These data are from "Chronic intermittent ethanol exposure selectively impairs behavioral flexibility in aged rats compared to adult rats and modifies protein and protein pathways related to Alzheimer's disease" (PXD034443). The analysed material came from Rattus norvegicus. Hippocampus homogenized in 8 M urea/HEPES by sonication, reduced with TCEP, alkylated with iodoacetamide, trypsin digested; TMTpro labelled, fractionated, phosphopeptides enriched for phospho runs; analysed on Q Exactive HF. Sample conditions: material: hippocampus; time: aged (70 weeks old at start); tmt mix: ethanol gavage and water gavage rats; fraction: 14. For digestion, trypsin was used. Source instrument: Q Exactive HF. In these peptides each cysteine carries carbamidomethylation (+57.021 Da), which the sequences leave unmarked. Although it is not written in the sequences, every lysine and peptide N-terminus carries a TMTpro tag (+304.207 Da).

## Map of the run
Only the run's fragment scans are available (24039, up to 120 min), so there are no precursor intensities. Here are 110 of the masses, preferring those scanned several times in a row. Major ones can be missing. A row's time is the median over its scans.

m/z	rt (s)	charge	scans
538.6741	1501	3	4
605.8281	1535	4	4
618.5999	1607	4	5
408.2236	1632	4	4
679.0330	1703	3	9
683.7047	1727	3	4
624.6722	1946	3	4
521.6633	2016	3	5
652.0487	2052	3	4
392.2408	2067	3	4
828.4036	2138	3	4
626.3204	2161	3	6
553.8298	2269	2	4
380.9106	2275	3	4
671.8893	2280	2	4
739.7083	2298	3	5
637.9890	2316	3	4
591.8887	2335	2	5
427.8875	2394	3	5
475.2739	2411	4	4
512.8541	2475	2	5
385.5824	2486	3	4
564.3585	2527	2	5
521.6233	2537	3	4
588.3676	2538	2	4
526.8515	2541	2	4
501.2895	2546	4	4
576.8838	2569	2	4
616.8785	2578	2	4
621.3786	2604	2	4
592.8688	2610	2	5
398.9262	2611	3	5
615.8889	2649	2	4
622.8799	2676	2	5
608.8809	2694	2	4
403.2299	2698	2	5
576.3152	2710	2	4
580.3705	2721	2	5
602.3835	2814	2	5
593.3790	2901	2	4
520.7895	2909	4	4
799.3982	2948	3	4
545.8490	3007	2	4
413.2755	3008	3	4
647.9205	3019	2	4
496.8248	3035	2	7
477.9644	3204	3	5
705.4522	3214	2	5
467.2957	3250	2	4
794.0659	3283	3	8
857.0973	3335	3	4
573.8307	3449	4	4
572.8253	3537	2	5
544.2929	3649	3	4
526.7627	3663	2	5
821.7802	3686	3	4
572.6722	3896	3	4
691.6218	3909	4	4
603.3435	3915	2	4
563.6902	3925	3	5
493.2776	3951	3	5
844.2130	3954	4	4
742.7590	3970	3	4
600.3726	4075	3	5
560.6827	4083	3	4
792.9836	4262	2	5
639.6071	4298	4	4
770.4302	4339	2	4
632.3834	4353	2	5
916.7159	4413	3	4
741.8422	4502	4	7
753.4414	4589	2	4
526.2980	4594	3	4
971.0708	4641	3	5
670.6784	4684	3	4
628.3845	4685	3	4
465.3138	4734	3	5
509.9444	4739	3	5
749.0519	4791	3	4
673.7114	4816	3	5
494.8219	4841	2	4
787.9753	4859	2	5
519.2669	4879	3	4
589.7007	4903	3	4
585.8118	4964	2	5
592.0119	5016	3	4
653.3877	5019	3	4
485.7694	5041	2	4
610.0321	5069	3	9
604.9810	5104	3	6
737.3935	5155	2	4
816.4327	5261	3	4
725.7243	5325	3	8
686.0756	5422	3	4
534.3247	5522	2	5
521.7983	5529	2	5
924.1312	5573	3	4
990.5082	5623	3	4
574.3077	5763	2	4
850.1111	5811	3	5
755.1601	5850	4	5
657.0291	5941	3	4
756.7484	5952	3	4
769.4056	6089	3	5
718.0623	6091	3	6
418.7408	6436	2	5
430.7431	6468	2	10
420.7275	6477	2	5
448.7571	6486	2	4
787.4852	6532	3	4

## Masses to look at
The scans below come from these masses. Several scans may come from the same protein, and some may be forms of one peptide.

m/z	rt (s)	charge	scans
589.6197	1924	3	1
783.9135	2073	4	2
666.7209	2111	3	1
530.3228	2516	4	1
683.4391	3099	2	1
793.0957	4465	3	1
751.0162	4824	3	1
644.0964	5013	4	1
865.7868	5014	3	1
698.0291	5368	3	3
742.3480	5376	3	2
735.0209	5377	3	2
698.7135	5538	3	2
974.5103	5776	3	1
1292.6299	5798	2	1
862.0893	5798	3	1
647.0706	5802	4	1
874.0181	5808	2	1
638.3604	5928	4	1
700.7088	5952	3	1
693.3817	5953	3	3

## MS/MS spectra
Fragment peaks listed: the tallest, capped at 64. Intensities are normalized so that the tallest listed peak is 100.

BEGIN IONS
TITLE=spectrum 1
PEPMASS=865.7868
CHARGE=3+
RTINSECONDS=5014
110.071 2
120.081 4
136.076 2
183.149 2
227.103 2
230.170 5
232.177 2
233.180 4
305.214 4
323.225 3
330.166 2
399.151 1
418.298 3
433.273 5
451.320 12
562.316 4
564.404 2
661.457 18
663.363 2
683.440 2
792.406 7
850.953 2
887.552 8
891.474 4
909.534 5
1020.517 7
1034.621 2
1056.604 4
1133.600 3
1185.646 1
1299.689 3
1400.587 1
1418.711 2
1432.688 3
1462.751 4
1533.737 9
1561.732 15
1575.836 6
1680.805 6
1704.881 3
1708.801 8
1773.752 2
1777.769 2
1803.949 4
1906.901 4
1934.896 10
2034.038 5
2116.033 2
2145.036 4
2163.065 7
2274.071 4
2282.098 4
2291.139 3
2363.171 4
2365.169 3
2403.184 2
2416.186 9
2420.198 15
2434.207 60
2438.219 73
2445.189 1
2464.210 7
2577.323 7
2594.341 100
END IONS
Ions assigned: 120.08 (immonium F), 136.08 (immonium Y), 305.21 (whole tag), 330.17 (int(TEV)), 433.27 (b1), 451.32 (y1), 562.32 (b2), 564.40 (y2), 661.46 (y3), 663.36 (b3), 792.41 (b4), 887.55 (y5), 891.47 (b5), 1020.52 (b6), 1034.62 (y6), 1133.60 (b7), 1185.65 (y7), 1299.69 (y8), 1462.75 (y9), 1533.74 (a10), 1561.73 (b10), 1575.84 (y10), 1680.81 (a11), 1704.88 (y11), 1708.80 (b11), 1803.95 (y12), 1906.90 (a13), 1934.90 (b13), 2034.04 (y14), 2145.04 (b15), 2163.07 (y15)
Interpretation: QETEVELYNEFPEPIK, carrying a sodium ion in place of a proton (+21.982 Da) at an undetermined site
Conf.: fairly high
Protein: Ras-related protein Rab-7a (Rab7a, P09527)

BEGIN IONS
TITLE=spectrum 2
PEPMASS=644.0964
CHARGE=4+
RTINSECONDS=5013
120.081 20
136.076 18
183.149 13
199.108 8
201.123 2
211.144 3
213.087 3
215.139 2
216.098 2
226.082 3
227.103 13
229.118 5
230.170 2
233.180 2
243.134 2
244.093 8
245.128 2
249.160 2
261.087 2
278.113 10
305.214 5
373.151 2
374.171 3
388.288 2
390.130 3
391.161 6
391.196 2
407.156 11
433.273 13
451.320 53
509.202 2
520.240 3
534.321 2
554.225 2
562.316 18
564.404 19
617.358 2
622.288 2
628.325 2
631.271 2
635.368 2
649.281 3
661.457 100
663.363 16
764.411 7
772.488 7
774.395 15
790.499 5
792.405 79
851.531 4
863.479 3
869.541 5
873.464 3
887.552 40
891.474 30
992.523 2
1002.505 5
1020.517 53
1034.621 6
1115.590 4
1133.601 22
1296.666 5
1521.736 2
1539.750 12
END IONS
Relative to scan 1, the neutral mass is about 21.98 Da lighter. Recurring here: scan 1's b5, b6, b7, y1, y2, y3, y5 and y6. Moved by the same mass: scan 1's b10 to 1539.75.
Ions assigned: 120.08 (immonium F), 136.08 (immonium Y), 183.15 (int(PI-CO)), 199.11 (int(PE-CO)), 201.12 (int(EV-CO)), 211.14 (int(PI)), 215.14 (int(EL-CO)), 216.10 (int(NE-CO)), 226.08 (int(NE-H2O)), 227.10 (int(PE)), 229.12 (int(EV)), 243.13 (int(EL)), 244.09 (int(NE)), 245.13 (int(FP)), 278.11 (int(YN)), 305.21 (whole tag), 373.15 (int(NEF-H2O)), 374.17 (int(EFP)), 391.16 (int(NEF)), 391.20 (int(LYN)), 407.16 (int(YNE)), 433.27 (b1), 451.32 (y1), 520.24 (int(ELYN)), 534.32 (a2), 554.23 (int(YNEF)), 562.32 (b2), 564.40 (y2), 635.37 (a3), 661.46 (y3), 663.36 (b3), 764.41 (a4), 772.49 (y4-H2O), 774.40 (b4-H2O), 790.50 (y4), 792.41 (b4), 863.48 (a5), 869.54 (y5-H2O), 873.46 (b5-H2O), 887.55 (y5), 891.47 (b5), 992.52 (a6), 1002.51 (b6-H2O), 1020.52 (b6), 1034.62 (y6), 1115.59 (b7-H2O), 1133.60 (b7), 1296.67 (b8), 1521.74 (b10-H2O), 1539.75 (b10)
Interpretation: QETEVELYNEFPEPIK
Conf.: high
Protein: Ras-related protein Rab-7a (Rab7a, P09527)

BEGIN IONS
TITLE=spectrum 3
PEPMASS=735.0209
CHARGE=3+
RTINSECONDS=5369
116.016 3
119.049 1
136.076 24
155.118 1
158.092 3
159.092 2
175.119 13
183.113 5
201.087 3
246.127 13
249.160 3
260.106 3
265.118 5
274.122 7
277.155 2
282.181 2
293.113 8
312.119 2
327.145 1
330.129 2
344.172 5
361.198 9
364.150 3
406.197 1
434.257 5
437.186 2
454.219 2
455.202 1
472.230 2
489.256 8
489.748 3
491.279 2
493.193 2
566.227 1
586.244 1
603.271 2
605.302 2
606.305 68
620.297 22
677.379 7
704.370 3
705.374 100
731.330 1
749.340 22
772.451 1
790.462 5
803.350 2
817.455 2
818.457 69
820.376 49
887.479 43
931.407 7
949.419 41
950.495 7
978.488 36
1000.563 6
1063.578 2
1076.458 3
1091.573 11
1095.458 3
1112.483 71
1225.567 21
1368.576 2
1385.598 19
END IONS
Ions assigned: 136.08 (immonium Y), 158.09 (y1-NH3), 159.09 (immonium W), 175.12 (y1), 201.09 (int(EA)), 246.13 (int(IC-CO)), 249.16 (int(IY-CO)), 260.11 (int(MQ)), 265.12 (int(YE-CO)), 274.12 (int(IC)), 277.16 (int(IY)), 293.11 (int(YE)), 312.12 (int(EAE-H2O)), 330.13 (int(EAE)), 344.17 (y2-NH3), 361.20 (y2), 364.15 (int(YEA)), 406.20 (int(IYE)), 434.26 (b1), 437.19 (int(CIY)), 472.23 (y3-NH3), 489.26 (y3), 491.28 (b2), 493.19 (int(YEAE)), 566.23 (int(CIYE)), 603.27 (y4-NH3), 606.31 (b3), 620.30 (y4), 677.38 (a4), 705.37 (b4), 731.33 (y5-H2O), 749.34 (y5), 790.46 (a5), 803.35 (y6-NH3), 818.46 (b5), 820.38 (y6), 931.41 (y7-H2O), 949.42 (y7), 950.50 (a6), 978.49 (b6), 1063.58 (a7), 1091.57 (b7), 1095.46 (y8-NH3), 1112.48 (y8), 1225.57 (y9), 1368.58 (y10-NH3), 1385.60 (y10)
Interpretation: EGDVICIYEAEMQWR
Conf.: high
Protein: NADH dehydrogenase [ubiquinone] 1 beta subcomplex subunit 10 (Ndufb10, A6HCX0)

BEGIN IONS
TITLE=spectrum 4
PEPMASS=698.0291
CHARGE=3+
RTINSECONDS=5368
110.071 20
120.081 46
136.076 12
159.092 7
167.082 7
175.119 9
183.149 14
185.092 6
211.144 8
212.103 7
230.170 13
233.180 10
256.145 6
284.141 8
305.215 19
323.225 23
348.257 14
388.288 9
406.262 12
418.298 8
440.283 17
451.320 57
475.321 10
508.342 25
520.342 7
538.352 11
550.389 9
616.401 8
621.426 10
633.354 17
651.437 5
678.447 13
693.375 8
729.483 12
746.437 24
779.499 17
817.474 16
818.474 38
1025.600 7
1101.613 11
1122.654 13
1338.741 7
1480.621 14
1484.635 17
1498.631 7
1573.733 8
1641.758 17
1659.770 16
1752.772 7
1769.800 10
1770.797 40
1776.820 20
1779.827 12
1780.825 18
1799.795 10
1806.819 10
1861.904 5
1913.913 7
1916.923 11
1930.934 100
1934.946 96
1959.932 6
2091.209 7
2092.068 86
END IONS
Ions assigned: none made
Interpretation: no peptide assigned

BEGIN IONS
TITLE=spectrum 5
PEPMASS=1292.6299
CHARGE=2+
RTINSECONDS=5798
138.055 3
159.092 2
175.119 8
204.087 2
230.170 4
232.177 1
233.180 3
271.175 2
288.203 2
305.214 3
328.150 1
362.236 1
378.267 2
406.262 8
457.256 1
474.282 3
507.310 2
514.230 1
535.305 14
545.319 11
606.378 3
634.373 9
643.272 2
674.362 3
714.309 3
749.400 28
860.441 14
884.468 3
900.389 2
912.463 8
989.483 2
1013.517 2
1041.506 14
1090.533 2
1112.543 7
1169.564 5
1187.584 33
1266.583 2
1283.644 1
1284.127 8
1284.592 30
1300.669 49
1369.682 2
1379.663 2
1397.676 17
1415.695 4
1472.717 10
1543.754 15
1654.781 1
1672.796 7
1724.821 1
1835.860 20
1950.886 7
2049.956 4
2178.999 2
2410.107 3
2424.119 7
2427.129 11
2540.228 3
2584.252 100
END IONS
Ions assigned: 159.09 (immonium W), 175.12 (y1), 271.18 (y2-NH3), 288.20 (y2), 305.21 (whole tag), 328.15 (int(PTE)), 378.27 (a1), 406.26 (b1), 457.26 (y3-NH3), 474.28 (y3), 507.31 (a2), 514.23 (int(PTEW)), 535.31 (b2), 545.32 (y4), 606.38 (a3), 634.37 (b3), 643.27 (int(PTEWE)), 674.36 (y5), 714.31 (int(PTEWEA)), 749.40 (b4), 860.44 (y6), 884.47 (a5), 912.46 (b5), 989.48 (y7), 1013.52 (a6), 1041.51 (b6), 1090.53 (y8), 1112.54 (b7), 1169.56 (b8), 1187.58 (y9), 1266.58 (b9-H2O), 1284.13 (p-NH3 2+), 1284.59 (b9), 1300.67 (y10), 1369.68 (a10), 1379.66 (b10-H2O), 1397.68 (b10), 1415.70 (y11), 1472.72 (y12), 1543.75 (y13), 1654.78 (y14-H2O), 1672.80 (y14), 1724.82 (b13), 1835.86 (y15), 1950.89 (y16), 2049.96 (y17), 2179.00 (y18), 2584.25 (p)
Interpretation: TEVDYEAGDIPTEWEAWIR
Conf.: high
Protein: RGD1560158 (Predicted), isoform CRA_b (Ndufaf2, A6I5J8)

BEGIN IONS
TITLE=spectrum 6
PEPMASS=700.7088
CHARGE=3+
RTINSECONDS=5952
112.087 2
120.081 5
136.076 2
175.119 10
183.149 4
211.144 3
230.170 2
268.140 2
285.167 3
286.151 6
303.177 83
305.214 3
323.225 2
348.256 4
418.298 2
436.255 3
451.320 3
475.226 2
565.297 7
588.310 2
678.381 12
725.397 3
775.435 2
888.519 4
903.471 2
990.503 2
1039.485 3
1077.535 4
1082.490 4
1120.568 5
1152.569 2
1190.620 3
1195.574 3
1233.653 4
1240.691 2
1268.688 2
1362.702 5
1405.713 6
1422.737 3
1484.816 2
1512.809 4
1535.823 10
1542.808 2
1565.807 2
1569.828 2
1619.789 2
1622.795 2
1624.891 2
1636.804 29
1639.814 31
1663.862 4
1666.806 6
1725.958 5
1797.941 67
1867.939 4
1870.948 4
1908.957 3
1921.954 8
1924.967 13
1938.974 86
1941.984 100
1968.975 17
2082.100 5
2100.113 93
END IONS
Ions assigned: none made
Interpretation: unassigned

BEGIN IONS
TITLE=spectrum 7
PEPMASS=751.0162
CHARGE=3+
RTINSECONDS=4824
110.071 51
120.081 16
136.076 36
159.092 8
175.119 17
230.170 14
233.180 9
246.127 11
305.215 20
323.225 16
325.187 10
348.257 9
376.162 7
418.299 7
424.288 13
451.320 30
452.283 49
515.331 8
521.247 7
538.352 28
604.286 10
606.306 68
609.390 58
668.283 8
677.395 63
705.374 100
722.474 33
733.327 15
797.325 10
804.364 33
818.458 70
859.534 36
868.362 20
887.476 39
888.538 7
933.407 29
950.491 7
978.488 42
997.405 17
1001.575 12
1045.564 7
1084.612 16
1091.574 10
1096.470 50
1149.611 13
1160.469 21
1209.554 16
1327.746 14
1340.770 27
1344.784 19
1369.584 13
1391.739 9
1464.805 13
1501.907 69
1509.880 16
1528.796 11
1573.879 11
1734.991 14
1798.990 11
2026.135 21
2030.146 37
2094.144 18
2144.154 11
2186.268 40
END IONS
Relative to scan 3, this peptide measures about 47.99 Da heavier. Shared peaks include that scan's b3, b4, b5, b6, b7 and y1. Shifted by that mass: scan 3's y4 to 668.28, y5 to 797.33, y6 to 868.36, y7 to 997.41, y8 to 1160.47.
Ions assigned: 136.08 (immonium Y), 159.09 (immonium W), 175.12 (y1), 305.22 (whole tag), 376.16 (y2-NH3), 521.25 (y3), 604.29 (y4-CH4SO), 606.31 (b3), 668.28 (y4), 705.37 (b4), 733.33 (y5-CH4SO), 797.33 (y5), 804.36 (y6-CH4SO), 818.46 (b5), 868.36 (y6), 933.41 (y7-CH4SO), 950.49 (a6), 978.49 (b6), 997.41 (y7), 1091.57 (b7), 1096.47 (y8-CH4SO), 1160.47 (y8), 1209.55 (y9-CH4SO), 1369.58 (y10-CH4SO)
Interpretation: EGDVICIYEAEM(+15.99)QW(+31.99)R
Conf.: fairly high
Protein: NADH dehydrogenase [ubiquinone] 1 beta subcomplex subunit 10 (Ndufb10, A6HCX0)

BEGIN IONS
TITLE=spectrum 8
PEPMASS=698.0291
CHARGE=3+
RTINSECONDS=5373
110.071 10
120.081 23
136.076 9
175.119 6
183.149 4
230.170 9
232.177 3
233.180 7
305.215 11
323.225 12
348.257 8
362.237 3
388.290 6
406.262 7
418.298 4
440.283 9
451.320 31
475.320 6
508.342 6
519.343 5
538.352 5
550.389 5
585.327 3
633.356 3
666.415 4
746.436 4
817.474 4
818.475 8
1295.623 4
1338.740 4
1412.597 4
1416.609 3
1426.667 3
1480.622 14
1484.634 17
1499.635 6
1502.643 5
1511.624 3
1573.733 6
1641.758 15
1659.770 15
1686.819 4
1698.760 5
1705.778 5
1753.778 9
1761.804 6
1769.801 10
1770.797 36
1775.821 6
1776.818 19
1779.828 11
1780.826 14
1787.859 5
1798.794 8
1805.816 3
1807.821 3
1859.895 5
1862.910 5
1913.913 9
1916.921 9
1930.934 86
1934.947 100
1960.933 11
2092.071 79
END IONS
Ions assigned: none made
Interpretation: no peptide assigned

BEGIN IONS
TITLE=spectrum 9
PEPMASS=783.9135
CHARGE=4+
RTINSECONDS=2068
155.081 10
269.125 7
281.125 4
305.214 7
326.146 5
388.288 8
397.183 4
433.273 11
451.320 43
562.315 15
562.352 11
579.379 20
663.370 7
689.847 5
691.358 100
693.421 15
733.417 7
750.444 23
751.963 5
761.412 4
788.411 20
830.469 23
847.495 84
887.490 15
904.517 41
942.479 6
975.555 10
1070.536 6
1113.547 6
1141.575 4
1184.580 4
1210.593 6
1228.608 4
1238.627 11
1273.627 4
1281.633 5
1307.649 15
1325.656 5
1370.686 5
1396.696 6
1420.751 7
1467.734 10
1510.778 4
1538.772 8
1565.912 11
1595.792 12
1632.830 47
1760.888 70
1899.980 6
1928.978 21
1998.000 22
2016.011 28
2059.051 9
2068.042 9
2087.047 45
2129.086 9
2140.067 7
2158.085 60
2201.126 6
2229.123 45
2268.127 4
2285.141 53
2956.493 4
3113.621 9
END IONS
Ions assigned: 155.08 (int(PG)), 269.13 (int(PGN)), 305.21 (whole tag), 326.15 (int(GPGN)), 397.18 (int(PGNQ)), 433.27 (b1), 451.32 (y1), 562.32 (b2), 562.35 (y2-NH3), 579.38 (y2), 663.37 (a3), 691.36 (b3), 693.42 (y3), 733.42 (y4-NH3), 750.44 (y4), 788.41 (b4), 830.47 (y5-NH3), 847.50 (y5), 887.49 (y6-NH3), 904.52 (y6), 975.56 (y7), 1070.54 (b18-H2O 2+), 1420.75 (b10), 1632.83 (b12), 1760.89 (b13), 1928.98 (b15), 1998.00 (b16-H2O), 2016.01 (b16), 2059.05 (a17), 2087.05 (b17), 2140.07 (b18-H2O), 2158.09 (b18), 2201.13 (a19), 2229.12 (b19), 2268.13 (b20-H2O)
Interpretation: QEEPPPGPQRPDQPASAAAGPGNQK
Conf.: high
Protein: RCG51149 (Trir, A6IY38)

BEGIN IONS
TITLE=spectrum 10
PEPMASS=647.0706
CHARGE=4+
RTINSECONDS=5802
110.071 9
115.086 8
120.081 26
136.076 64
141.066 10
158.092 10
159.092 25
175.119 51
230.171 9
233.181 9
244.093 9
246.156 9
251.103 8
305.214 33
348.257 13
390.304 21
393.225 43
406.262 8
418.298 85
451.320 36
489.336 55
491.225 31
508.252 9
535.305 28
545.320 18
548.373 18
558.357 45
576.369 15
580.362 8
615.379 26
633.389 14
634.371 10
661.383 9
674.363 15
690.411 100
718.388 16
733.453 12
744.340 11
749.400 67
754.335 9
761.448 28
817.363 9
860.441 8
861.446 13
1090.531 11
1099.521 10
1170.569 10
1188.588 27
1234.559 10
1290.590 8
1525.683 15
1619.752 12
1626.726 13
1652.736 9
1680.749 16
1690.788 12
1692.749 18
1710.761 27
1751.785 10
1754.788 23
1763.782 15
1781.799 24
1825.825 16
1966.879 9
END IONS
Ions assigned: 136.08 (immonium Y), 158.09 (y1-NH3), 159.09 (immonium W), 175.12 (y1), 244.09 (int(AGD)), 305.21 (whole tag), 406.26 (b1), 535.31 (b2), 545.32 (y4), 634.37 (b3), 674.36 (y5), 749.40 (b4), 860.44 (y6), 861.45 (y6 13C), 1090.53 (y8)
Interpretation: TEVDYEAGDIPTEWEAWIR picked at isotope +1
Conf.: high
Protein: RGD1560158 (Predicted), isoform CRA_b (Ndufaf2, A6I5J8)

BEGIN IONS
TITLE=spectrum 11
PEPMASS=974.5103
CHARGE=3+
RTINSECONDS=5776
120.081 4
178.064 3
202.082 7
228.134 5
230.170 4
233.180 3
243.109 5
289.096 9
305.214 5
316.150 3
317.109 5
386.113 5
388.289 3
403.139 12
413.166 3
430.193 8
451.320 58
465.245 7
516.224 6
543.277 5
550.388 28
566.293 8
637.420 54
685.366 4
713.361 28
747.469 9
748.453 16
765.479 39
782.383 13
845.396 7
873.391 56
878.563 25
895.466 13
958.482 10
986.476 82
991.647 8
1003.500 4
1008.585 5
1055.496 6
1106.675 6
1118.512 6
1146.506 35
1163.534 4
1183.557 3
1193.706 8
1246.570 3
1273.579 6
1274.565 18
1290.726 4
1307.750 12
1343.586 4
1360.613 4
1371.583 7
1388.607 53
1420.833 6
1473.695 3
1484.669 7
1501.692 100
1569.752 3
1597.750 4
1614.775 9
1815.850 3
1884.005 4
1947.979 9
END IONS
Ions assigned: 120.08 (immonium F), 202.08 (int(NS)), 228.13 (int(NL)), 243.11 (int(QN)), 289.10 (int(CQ)), 305.21 (whole tag), 316.15 (int(SDL)), 317.11 (int(NSD)), 403.14 (int(CQN)), 430.19 (int(LNSD)), 451.32 (y1), 465.25 (b1), 516.22 (int(ICQN)), 550.39 (y2), 566.29 (b2), 637.42 (y3), 685.37 (a3), 713.36 (b3), 747.47 (y4-H2O), 748.45 (y4-NH3), 765.48 (y4), 845.40 (a4), 873.39 (b4), 878.56 (y5), 958.48 (a5), 986.48 (b5), 991.65 (y6), 1106.68 (y7), 1118.51 (a6), 1146.51 (b6), 1193.71 (y8), 1246.57 (a7), 1274.57 (b7), 1290.73 (y9-NH3), 1307.75 (y9), 1360.61 (a8), 1371.58 (b8-NH3), 1388.61 (b8), 1420.83 (y10), 1473.70 (a9), 1484.67 (b9-NH3), 1501.69 (b9), 1597.75 (b10-NH3), 1614.78 (b10), 1815.85 (b12)
Interpretation: CTFCICQNLLNSDLLQSVK
Conf.: high
Protein: Ras homolog gene family member T1 (Rhot1, A0A0G2K777)

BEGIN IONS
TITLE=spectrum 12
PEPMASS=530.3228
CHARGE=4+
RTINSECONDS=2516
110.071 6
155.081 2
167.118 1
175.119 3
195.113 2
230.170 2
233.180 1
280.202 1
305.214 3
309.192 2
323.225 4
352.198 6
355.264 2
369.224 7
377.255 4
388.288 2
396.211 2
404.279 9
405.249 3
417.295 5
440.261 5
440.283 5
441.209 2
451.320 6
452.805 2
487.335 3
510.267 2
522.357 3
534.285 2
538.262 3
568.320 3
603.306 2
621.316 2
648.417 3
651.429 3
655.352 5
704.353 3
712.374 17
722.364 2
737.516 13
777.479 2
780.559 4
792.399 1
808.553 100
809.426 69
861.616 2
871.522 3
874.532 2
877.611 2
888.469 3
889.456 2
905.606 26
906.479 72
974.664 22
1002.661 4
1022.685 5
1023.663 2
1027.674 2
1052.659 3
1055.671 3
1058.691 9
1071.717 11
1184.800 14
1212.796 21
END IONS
Ions assigned: 155.08 (int(PG)), 167.12 (int(PP-CO)), 175.12 (y1), 195.11 (int(PP)), 305.21 (whole tag), 352.20 (y3-NH3), 369.22 (y3), 396.21 (y8-H2O 2+), 405.25 (int(PPPI)), 440.26 (y4), 441.21 (int(PGSQA)), 538.26 (int(PPGSQA)), 568.32 (y5), 655.35 (y6), 712.37 (y7), 737.52 (b1), 780.56 (a2), 792.40 (y8-NH3), 808.55 (b2), 809.43 (y8), 877.61 (a3), 888.47 (y9-H2O), 889.46 (y9-NH3), 905.61 (b3), 906.48 (y9), 974.66 (a4), 1002.66 (b4), 1184.80 (a6), 1212.80 (b6)
Interpretation: KAPPPIPPGSQAPPR
Conf.: high
Protein: Disks large-associated protein 3 (Dlgap3, P97838)

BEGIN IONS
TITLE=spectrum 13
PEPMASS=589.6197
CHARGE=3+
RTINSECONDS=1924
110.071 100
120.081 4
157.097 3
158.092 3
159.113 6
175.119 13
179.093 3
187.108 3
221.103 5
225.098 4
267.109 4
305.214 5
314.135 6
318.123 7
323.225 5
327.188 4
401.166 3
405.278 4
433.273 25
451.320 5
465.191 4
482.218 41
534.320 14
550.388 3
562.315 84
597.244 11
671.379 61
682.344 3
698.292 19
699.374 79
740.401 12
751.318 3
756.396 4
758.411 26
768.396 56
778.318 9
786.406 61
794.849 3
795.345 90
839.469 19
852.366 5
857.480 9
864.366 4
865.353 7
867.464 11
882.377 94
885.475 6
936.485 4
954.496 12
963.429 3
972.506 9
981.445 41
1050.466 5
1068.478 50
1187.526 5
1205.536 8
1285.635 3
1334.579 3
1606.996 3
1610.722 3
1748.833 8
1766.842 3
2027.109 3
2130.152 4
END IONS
Ions assigned: 110.07 (immonium H), 120.08 (immonium F), 158.09 (y1-NH3), 159.11 (int(SV-CO)), 175.12 (y1), 187.11 (int(SV)), 225.10 (int(HS)), 267.11 (int(EH)), 305.21 (whole tag), 314.14 (int(PTD)), 318.12 (y2-NH3), 401.17 (int(SPTD)), 405.28 (a1), 433.27 (b1), 465.19 (y3-NH3), 482.22 (y3), 534.32 (a2), 562.32 (b2), 597.24 (y4), 671.38 (a3), 682.34 (b3-NH3), 698.29 (y5), 699.37 (b3), 758.41 (a4), 768.40 (b4-H2O), 778.32 (y6-NH3), 786.41 (b4), 795.35 (y6), 857.48 (a5), 864.37 (y7-H2O), 865.35 (y7-NH3), 867.46 (b5-H2O), 882.38 (y7), 885.48 (b5), 954.50 (b6-H2O), 963.43 (y8-H2O), 972.51 (b6), 981.45 (y8), 1050.47 (y9-H2O), 1068.48 (y9), 1187.53 (y10-H2O), 1205.54 (y10), 1285.64 (b9), 1334.58 (y11), 1766.84 (p)
Interpretation: QEHSVSPTDFCR
Conf.: high
Protein: Ras homolog gene family member T1 (Rhot1, A0A0G2K777)

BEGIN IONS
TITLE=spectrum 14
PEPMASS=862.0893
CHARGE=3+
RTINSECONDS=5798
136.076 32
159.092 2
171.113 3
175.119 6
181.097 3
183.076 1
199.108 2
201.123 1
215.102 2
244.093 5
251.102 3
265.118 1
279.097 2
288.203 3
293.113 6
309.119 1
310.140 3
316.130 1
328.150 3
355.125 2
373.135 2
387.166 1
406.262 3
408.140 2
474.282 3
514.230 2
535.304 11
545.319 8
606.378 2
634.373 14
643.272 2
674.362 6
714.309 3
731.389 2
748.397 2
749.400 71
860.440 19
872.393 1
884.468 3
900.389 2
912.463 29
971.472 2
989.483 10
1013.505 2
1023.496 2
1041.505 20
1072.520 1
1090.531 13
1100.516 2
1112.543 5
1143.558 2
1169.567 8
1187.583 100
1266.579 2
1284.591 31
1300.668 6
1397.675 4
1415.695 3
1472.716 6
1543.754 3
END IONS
Same neutral mass as scan 5, at another charge and at about the same time. Shared peaks include scan 5's y6, y7, y8, y9, y10, y11, y12 and y13.
Ions assigned: 136.08 (immonium Y), 159.09 (immonium W), 171.11 (int(PT-CO)), 175.12 (y1), 181.10 (int(PT-H2O)), 199.11 (int(PT)), 215.10 (int(VD)), 244.09 (int(AGD)), 251.10 (int(DY-CO)), 265.12 (int(YE-CO)), 279.10 (int(DY)), 288.20 (y2), 293.11 (int(YE)), 310.14 (int(PTE-H2O)), 316.13 (int(EW)), 328.15 (int(PTE)), 373.14 (int(EAGD)), 387.17 (int(WEA)), 406.26 (b1), 408.14 (int(DYE)), 474.28 (y3), 514.23 (int(PTEW)), 535.30 (b2), 545.32 (y4), 606.38 (a3), 634.37 (b3), 643.27 (int(PTEWE)), 674.36 (y5), 714.31 (int(PTEWEA)), 731.39 (b4-H2O), 749.40 (b4), 860.44 (y6), 884.47 (a5), 912.46 (b5), 971.47 (y7-H2O), 989.48 (y7), 1013.51 (a6), 1023.50 (b6-H2O), 1041.51 (b6), 1072.52 (y8-H2O), 1090.53 (y8), 1112.54 (b7), 1169.57 (b8), 1187.58 (y9), 1266.58 (b9-H2O), 1284.59 (b9), 1300.67 (y10), 1397.68 (b10), 1415.70 (y11), 1472.72 (y12), 1543.75 (y13)
Interpretation: TEVDYEAGDIPTEWEAWIR
Conf.: high
Protein: RGD1560158 (Predicted), isoform CRA_b (Ndufaf2, A6I5J8)

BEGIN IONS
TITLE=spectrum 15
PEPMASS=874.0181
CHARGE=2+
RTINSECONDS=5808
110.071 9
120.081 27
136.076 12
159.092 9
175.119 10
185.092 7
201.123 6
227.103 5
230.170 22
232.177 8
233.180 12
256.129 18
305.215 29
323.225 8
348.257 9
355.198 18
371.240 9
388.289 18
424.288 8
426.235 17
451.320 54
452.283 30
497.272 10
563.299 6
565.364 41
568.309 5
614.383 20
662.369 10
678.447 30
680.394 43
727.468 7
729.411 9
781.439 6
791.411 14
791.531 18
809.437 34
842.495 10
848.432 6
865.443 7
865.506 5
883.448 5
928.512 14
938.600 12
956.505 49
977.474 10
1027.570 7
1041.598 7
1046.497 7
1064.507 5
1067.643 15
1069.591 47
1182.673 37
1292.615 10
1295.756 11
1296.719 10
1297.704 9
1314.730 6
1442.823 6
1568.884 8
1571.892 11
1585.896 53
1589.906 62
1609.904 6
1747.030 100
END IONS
Ions assigned: 120.08 (immonium F), 305.22 (whole tag), 424.29 (a1), 451.32 (y1), 452.28 (b1), 565.36 (b2), 678.45 (y3), 680.39 (b3), 781.44 (a4), 791.53 (y4), 809.44 (b4), 865.51 (p-NH3 2+), 928.51 (a5), 938.60 (y5), 956.51 (b5), 1041.60 (a6), 1067.64 (y6), 1069.59 (b6), 1182.67 (b7), 1295.76 (y8), 1296.72 (b8), 1747.03 (p)
Interpretation: FLDEFLLNK
Conf.: high
Protein: Unconventional myosin-IXb (Myo9b, Q63358)

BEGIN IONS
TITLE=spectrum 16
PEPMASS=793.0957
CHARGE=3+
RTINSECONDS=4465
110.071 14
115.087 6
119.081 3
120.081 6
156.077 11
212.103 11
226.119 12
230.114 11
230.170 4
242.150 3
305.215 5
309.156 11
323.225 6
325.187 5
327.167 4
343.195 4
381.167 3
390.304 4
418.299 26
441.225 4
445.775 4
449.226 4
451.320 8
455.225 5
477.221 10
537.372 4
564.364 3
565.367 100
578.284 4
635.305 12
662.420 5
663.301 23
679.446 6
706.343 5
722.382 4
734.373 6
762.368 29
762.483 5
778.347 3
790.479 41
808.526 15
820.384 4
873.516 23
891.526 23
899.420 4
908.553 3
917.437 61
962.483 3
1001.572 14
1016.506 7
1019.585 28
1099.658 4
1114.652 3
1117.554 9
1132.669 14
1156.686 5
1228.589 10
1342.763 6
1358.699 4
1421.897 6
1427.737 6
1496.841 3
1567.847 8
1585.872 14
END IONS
Ions assigned: 110.07 (immonium H), 120.08 (immonium F), 156.08 (y1), 212.10 (int(PN)), 226.12 (int(PQ)), 230.11 (int(QT)), 242.15 (int(QI)), 305.22 (whole tag), 309.16 (int(PQT-H2O)), 327.17 (int(PQT)), 381.17 (int(GHW)), 390.30 (a1), 418.30 (b1), 441.23 (y3), 455.23 (int(PQTQ)), 477.22 (int(PNAGH)), 537.37 (a2), 565.37 (b2), 578.28 (y4), 635.31 (y5), 662.42 (b3), 663.30 (int(PNAGHW)), 706.34 (y6), 762.48 (a4), 790.48 (b4), 820.38 (y7), 873.52 (b5-H2O), 891.53 (b5), 917.44 (y8), 1001.57 (b6-H2O), 1016.51 (y9), 1019.59 (b6), 1114.65 (b7-H2O), 1117.55 (y10), 1132.67 (b7), 1228.59 (y11-NH3), 1358.70 (y12)
Interpretation: LFPQTQIQTVPNAGHWVH
Conf.: high
Protein: sn-1-specific diacylglycerol lipase ABHD11 (Abhd11, A0A8I6AS56)

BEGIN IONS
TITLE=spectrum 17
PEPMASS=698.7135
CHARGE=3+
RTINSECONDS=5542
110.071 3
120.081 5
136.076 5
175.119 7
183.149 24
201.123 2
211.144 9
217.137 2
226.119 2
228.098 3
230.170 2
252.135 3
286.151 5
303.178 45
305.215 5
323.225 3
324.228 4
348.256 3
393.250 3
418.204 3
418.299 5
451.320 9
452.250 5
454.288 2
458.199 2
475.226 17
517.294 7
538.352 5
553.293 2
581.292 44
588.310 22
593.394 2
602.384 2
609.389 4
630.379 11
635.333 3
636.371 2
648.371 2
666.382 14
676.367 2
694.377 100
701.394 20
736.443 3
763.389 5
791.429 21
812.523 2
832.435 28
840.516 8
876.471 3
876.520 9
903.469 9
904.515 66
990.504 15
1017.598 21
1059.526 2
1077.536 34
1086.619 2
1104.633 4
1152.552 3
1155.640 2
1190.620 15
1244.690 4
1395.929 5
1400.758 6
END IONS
Ions assigned: 175.12 (y1), 183.15 (int(LP-CO)), 201.12 (int(IS)), 211.14 (int(LP)), 286.15 (y2-NH3), 303.18 (y2), 305.22 (whole tag), 324.23 (int(LPI)), 418.20 (y3), 452.25 (b1), 458.20 (y4-NH3), 475.23 (y4), 517.29 (b2-CH4SO), 553.29 (a2), 581.29 (b2), 588.31 (y5), 630.38 (b3-CH4SO), 666.38 (a3), 676.37 (b3-H2O), 694.38 (b3), 701.39 (y6), 791.43 (b4), 832.44 (y7), 840.52 (b5-CH4SO), 876.52 (a5), 903.47 (y8), 904.52 (b5), 990.50 (y9), 1017.60 (b6), 1059.53 (y10-H2O), 1077.54 (y10), 1086.62 (b7-H2O), 1104.63 (b7), 1190.62 (y11), 1244.69 (b9-H2O), 1400.76 (y13)
Interpretation: M(+15.99)ELPIISSAMLIGDQR
Conf.: high
Protein: Long-chain-fatty-acid--CoA ligase ACSBG1 (Acsbg1, Q924N5)

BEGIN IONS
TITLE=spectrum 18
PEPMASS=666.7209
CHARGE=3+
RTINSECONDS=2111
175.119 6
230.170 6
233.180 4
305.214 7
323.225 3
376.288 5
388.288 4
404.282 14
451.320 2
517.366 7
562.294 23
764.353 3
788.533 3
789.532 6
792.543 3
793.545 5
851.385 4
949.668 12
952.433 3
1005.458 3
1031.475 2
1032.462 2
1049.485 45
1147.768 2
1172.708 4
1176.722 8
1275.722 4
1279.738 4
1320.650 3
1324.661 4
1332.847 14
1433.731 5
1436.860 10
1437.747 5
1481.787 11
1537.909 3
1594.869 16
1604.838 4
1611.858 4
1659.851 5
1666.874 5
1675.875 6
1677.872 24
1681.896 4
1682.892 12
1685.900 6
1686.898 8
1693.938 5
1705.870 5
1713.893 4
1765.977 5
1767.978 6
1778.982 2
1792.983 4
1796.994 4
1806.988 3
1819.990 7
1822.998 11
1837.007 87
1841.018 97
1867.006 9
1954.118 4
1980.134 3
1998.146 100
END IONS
Ions assigned: 175.12 (y1), 305.21 (whole tag), 376.29 (a1), 404.28 (b1), 517.37 (b2), 562.29 (y5), 764.35 (y7), 851.39 (y8), 949.67 (b3), 952.43 (y9), 1031.48 (y10-H2O), 1032.46 (y10-NH3), 1049.49 (y10), 1147.77 (b5), 1436.86 (b8), 1481.79 (y11), 1537.91 (b9), 1594.87 (y12), 1998.15 (p)
Interpretation: VIKPTSSDTTQGR
Conf.: high
Protein: Testican-1 (Spock1, A0A8I6A6U2)

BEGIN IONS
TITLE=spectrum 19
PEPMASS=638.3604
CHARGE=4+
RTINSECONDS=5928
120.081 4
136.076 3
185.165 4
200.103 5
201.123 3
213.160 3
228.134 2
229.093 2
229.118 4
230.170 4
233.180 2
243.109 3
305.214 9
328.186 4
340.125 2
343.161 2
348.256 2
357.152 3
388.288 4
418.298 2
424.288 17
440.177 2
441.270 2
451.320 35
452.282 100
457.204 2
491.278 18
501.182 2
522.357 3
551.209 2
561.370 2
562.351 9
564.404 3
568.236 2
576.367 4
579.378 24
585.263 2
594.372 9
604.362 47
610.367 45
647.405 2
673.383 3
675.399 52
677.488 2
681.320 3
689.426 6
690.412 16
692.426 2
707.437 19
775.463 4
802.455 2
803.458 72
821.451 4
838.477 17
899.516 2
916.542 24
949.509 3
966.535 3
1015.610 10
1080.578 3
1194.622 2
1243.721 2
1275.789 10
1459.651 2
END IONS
Ions assigned: 185.17 (int(LV-CO)), 200.10 (int(AQ)), 201.12 (int(ID-CO)), 213.16 (int(LV)), 228.13 (int(LN)), 229.09 (int(NN)), 229.12 (int(ID)), 243.11 (int(NQ)), 305.21 (whole tag), 328.19 (int(VID)), 343.16 (int(DLN)), 357.15 (int(NNQ)), 441.27 (int(LVID)), 451.32 (y1), 457.20 (int(DLNN)), 491.28 (b2), 561.37 (y2-H2O), 562.35 (y2-NH3), 576.37 (a3), 579.38 (y2), 604.36 (b3), 647.41 (a4), 675.40 (b4), 689.43 (y3-H2O), 690.41 (y3-NH3), 707.44 (y3), 775.46 (a5), 803.46 (b5), 821.45 (y4-NH3), 838.48 (y4), 899.52 (b6-NH3), 916.54 (b6), 949.51 (y5-NH3), 966.54 (y5), 1015.61 (b7), 1080.58 (y6), 1194.62 (y7), 1243.72 (b9)
Interpretation: GELAQLVIDLNNQMQQK
Conf.: high
Protein: Autophagy-related protein 16-1 (Atg16l1, A0A0G2K9U6)

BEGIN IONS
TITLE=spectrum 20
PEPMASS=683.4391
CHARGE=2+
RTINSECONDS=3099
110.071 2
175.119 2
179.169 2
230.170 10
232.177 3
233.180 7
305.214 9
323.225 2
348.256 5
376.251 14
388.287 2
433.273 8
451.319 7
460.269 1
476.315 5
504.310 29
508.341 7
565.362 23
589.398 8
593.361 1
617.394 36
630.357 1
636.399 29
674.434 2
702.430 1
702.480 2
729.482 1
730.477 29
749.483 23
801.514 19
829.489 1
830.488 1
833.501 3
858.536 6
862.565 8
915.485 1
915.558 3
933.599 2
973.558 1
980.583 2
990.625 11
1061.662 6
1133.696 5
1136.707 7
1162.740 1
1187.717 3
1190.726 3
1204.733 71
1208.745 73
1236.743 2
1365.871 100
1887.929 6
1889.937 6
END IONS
Ions assigned: 305.21 (whole tag), 348.26 (a1), 376.25 (b1), 433.27 (b2), 451.32 (y1), 476.32 (a3), 504.31 (b3), 589.40 (a4), 617.39 (b4), 636.40 (y3), 674.43 (p-H2O 2+), 702.48 (a5), 730.48 (b5), 749.48 (y4), 862.57 (y5), 915.56 (b7), 933.60 (y6), 990.63 (y7), 1365.87 (p)
Interpretation: AGAILGQK
Conf.: fairly high
Competing matches: AGAILQGK - very low
Protein: B-cell scaffold protein with ankyrin repeats 1 (Bank1, Q6TUE0)

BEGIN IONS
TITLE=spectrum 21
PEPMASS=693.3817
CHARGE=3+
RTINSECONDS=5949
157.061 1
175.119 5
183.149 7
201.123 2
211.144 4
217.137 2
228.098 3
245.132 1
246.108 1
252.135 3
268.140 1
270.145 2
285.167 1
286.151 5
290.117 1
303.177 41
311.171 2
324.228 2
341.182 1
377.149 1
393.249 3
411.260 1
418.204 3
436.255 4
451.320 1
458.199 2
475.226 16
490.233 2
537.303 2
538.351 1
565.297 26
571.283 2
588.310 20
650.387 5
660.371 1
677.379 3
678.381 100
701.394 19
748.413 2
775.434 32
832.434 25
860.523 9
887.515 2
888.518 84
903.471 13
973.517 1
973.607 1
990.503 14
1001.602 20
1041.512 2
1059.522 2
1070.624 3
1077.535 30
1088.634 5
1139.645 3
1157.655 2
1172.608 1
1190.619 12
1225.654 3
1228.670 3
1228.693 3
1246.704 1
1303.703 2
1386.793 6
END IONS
Compared with scan 17, the neutral mass is about 16.00 Da lighter. Shared peaks include scan 17's y4, y5, y6, y7, y8, y9, y10 and y11. Moved by the same mass: scan 17's b1 to 436.26, b2 to 565.30, b3 to 678.38, b4 to 775.43, b5 to 888.52.
Ions assigned: 175.12 (y1), 183.15 (int(LP-CO)), 201.12 (int(IS)), 211.14 (int(LP)), 217.14 (int(ML-CO)), 228.10 (int(SSA-H2O)), 245.13 (int(ML)), 246.11 (int(SSA)), 285.17 (y2-H2O), 286.15 (y2-NH3), 290.12 (int(SAM)), 303.18 (y2), 324.23 (int(LPI)), 377.15 (int(SSAM)), 411.26 (int(PIIS)), 418.20 (y3), 436.26 (b1), 458.20 (y4-NH3), 475.23 (y4), 537.30 (a2), 565.30 (b2), 571.28 (y5-NH3), 588.31 (y5), 650.39 (a3), 660.37 (b3-H2O), 678.38 (b3), 701.39 (y6), 748.41 (y14-H2O 2+), 775.43 (b4), 832.43 (y7), 860.52 (a5), 888.52 (b5), 903.47 (y8), 973.61 (a6), 990.50 (y9), 1001.60 (b6), 1059.52 (y10-H2O), 1070.62 (b7-H2O), 1077.54 (y10), 1088.63 (b7), 1157.66 (b8-H2O), 1172.61 (y11-H2O), 1190.62 (y11), 1228.69 (b9-H2O), 1246.70 (b9), 1303.70 (y12)
Interpretation: MELPIISSAMLIGDQR
Conf.: high
Protein: Long-chain-fatty-acid--CoA ligase ACSBG1 (Acsbg1, Q924N5)

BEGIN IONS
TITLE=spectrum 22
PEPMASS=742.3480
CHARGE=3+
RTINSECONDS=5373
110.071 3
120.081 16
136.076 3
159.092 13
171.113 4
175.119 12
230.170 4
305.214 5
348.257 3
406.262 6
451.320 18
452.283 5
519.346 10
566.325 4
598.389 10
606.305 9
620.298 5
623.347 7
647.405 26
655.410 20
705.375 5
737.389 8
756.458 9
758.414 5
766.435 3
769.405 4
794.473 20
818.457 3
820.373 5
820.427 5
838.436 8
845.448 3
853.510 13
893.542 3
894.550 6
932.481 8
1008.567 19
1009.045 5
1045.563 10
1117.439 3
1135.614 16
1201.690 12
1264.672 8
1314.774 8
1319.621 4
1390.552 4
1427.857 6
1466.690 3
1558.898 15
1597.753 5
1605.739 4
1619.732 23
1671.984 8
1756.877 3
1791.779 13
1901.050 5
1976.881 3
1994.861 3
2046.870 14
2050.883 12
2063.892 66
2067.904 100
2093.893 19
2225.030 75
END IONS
Against scan 3, this peptide measures about 21.98 Da heavier. Recurring here: scan 3's b3, b4, b5, y1, y4 and y6.
Ions assigned: 136.08 (immonium Y), 159.09 (immonium W), 175.12 (y1), 305.21 (whole tag), 406.26 (a1), 606.31 (b3), 620.30 (y4), 705.38 (b4), 818.46 (b5), 820.37 (y6), 1117.44 (y8-NH3), 1390.55 (y10-NH3), 1605.74 (b11), 1619.73 (y12), 1791.78 (y14), 2225.03 (p)
Interpretation: EGDVICIYEAEMQWR + a sodium ion in place of a proton (+21.982 Da) (site open)
Conf.: medium
Protein: NADH dehydrogenase [ubiquinone] 1 beta subcomplex subunit 10 (Ndufb10, A6HCX0), if the peptide is right

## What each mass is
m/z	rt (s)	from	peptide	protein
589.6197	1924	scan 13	QEHSVSPTDFCR	Rhot1
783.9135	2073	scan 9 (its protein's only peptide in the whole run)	QEEPPPGPQRPDQPASAAAGPGNQK	Trir (rests on one peptide)
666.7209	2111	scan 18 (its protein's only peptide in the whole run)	VIKPTSSDTTQGR	Spock1 (rests on one peptide)
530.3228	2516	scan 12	KAPPPIPPGSQAPPR	Dlgap3
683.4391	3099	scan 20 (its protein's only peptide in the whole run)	AGAILGQK	Bank1 (rests on one peptide)
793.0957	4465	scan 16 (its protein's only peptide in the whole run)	LFPQTQIQTVPNAGHWVH	Abhd11 (rests on one peptide)
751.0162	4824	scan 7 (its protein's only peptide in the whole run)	EGDVICIYEAEM(+15.99)QW(+31.99)R	Ndufb10 (rests on one peptide)
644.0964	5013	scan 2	QETEVELYNEFPEPIK	Rab7a
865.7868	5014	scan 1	QETEVELYNEFPEPIK with a sodium ion in place of a proton (+21.982 Da) (unlocalised)	Rab7a
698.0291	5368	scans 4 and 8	unknown	-
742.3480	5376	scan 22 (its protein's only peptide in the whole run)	EGDVICIYEAEMQWR and a sodium ion in place of a proton (+21.982 Da), position not fixed by the fragments (uncertain)	Ndufb10, if the peptide is right (rests on one peptide)
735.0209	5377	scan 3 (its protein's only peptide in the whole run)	EGDVICIYEAEMQWR	Ndufb10 (rests on one peptide)
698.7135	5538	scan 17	M(+15.99)ELPIISSAMLIGDQR	Acsbg1
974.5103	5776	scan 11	CTFCICQNLLNSDLLQSVK	Rhot1
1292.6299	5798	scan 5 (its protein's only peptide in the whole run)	TEVDYEAGDIPTEWEAWIR	Ndufaf2 (rests on one peptide)
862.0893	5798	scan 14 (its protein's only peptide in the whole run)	TEVDYEAGDIPTEWEAWIR	Ndufaf2 (rests on one peptide)
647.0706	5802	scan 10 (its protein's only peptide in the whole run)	TEVDYEAGDIPTEWEAWIR picked at isotope +1	Ndufaf2 (rests on one peptide)
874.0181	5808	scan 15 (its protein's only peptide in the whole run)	FLDEFLLNK	Myo9b (rests on one peptide)
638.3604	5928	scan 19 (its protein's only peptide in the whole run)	GELAQLVIDLNNQMQQK	Atg16l1 (rests on one peptide)
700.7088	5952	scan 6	unknown	-
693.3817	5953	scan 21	MELPIISSAMLIGDQR	Acsbg1

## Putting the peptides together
- Scans 11 and 13: 2 peptides of Ras homolog gene family member T1 (Rhot1, A0A0G2K777). These scans cover residues 549-560 and 638-656 of its 752 residues.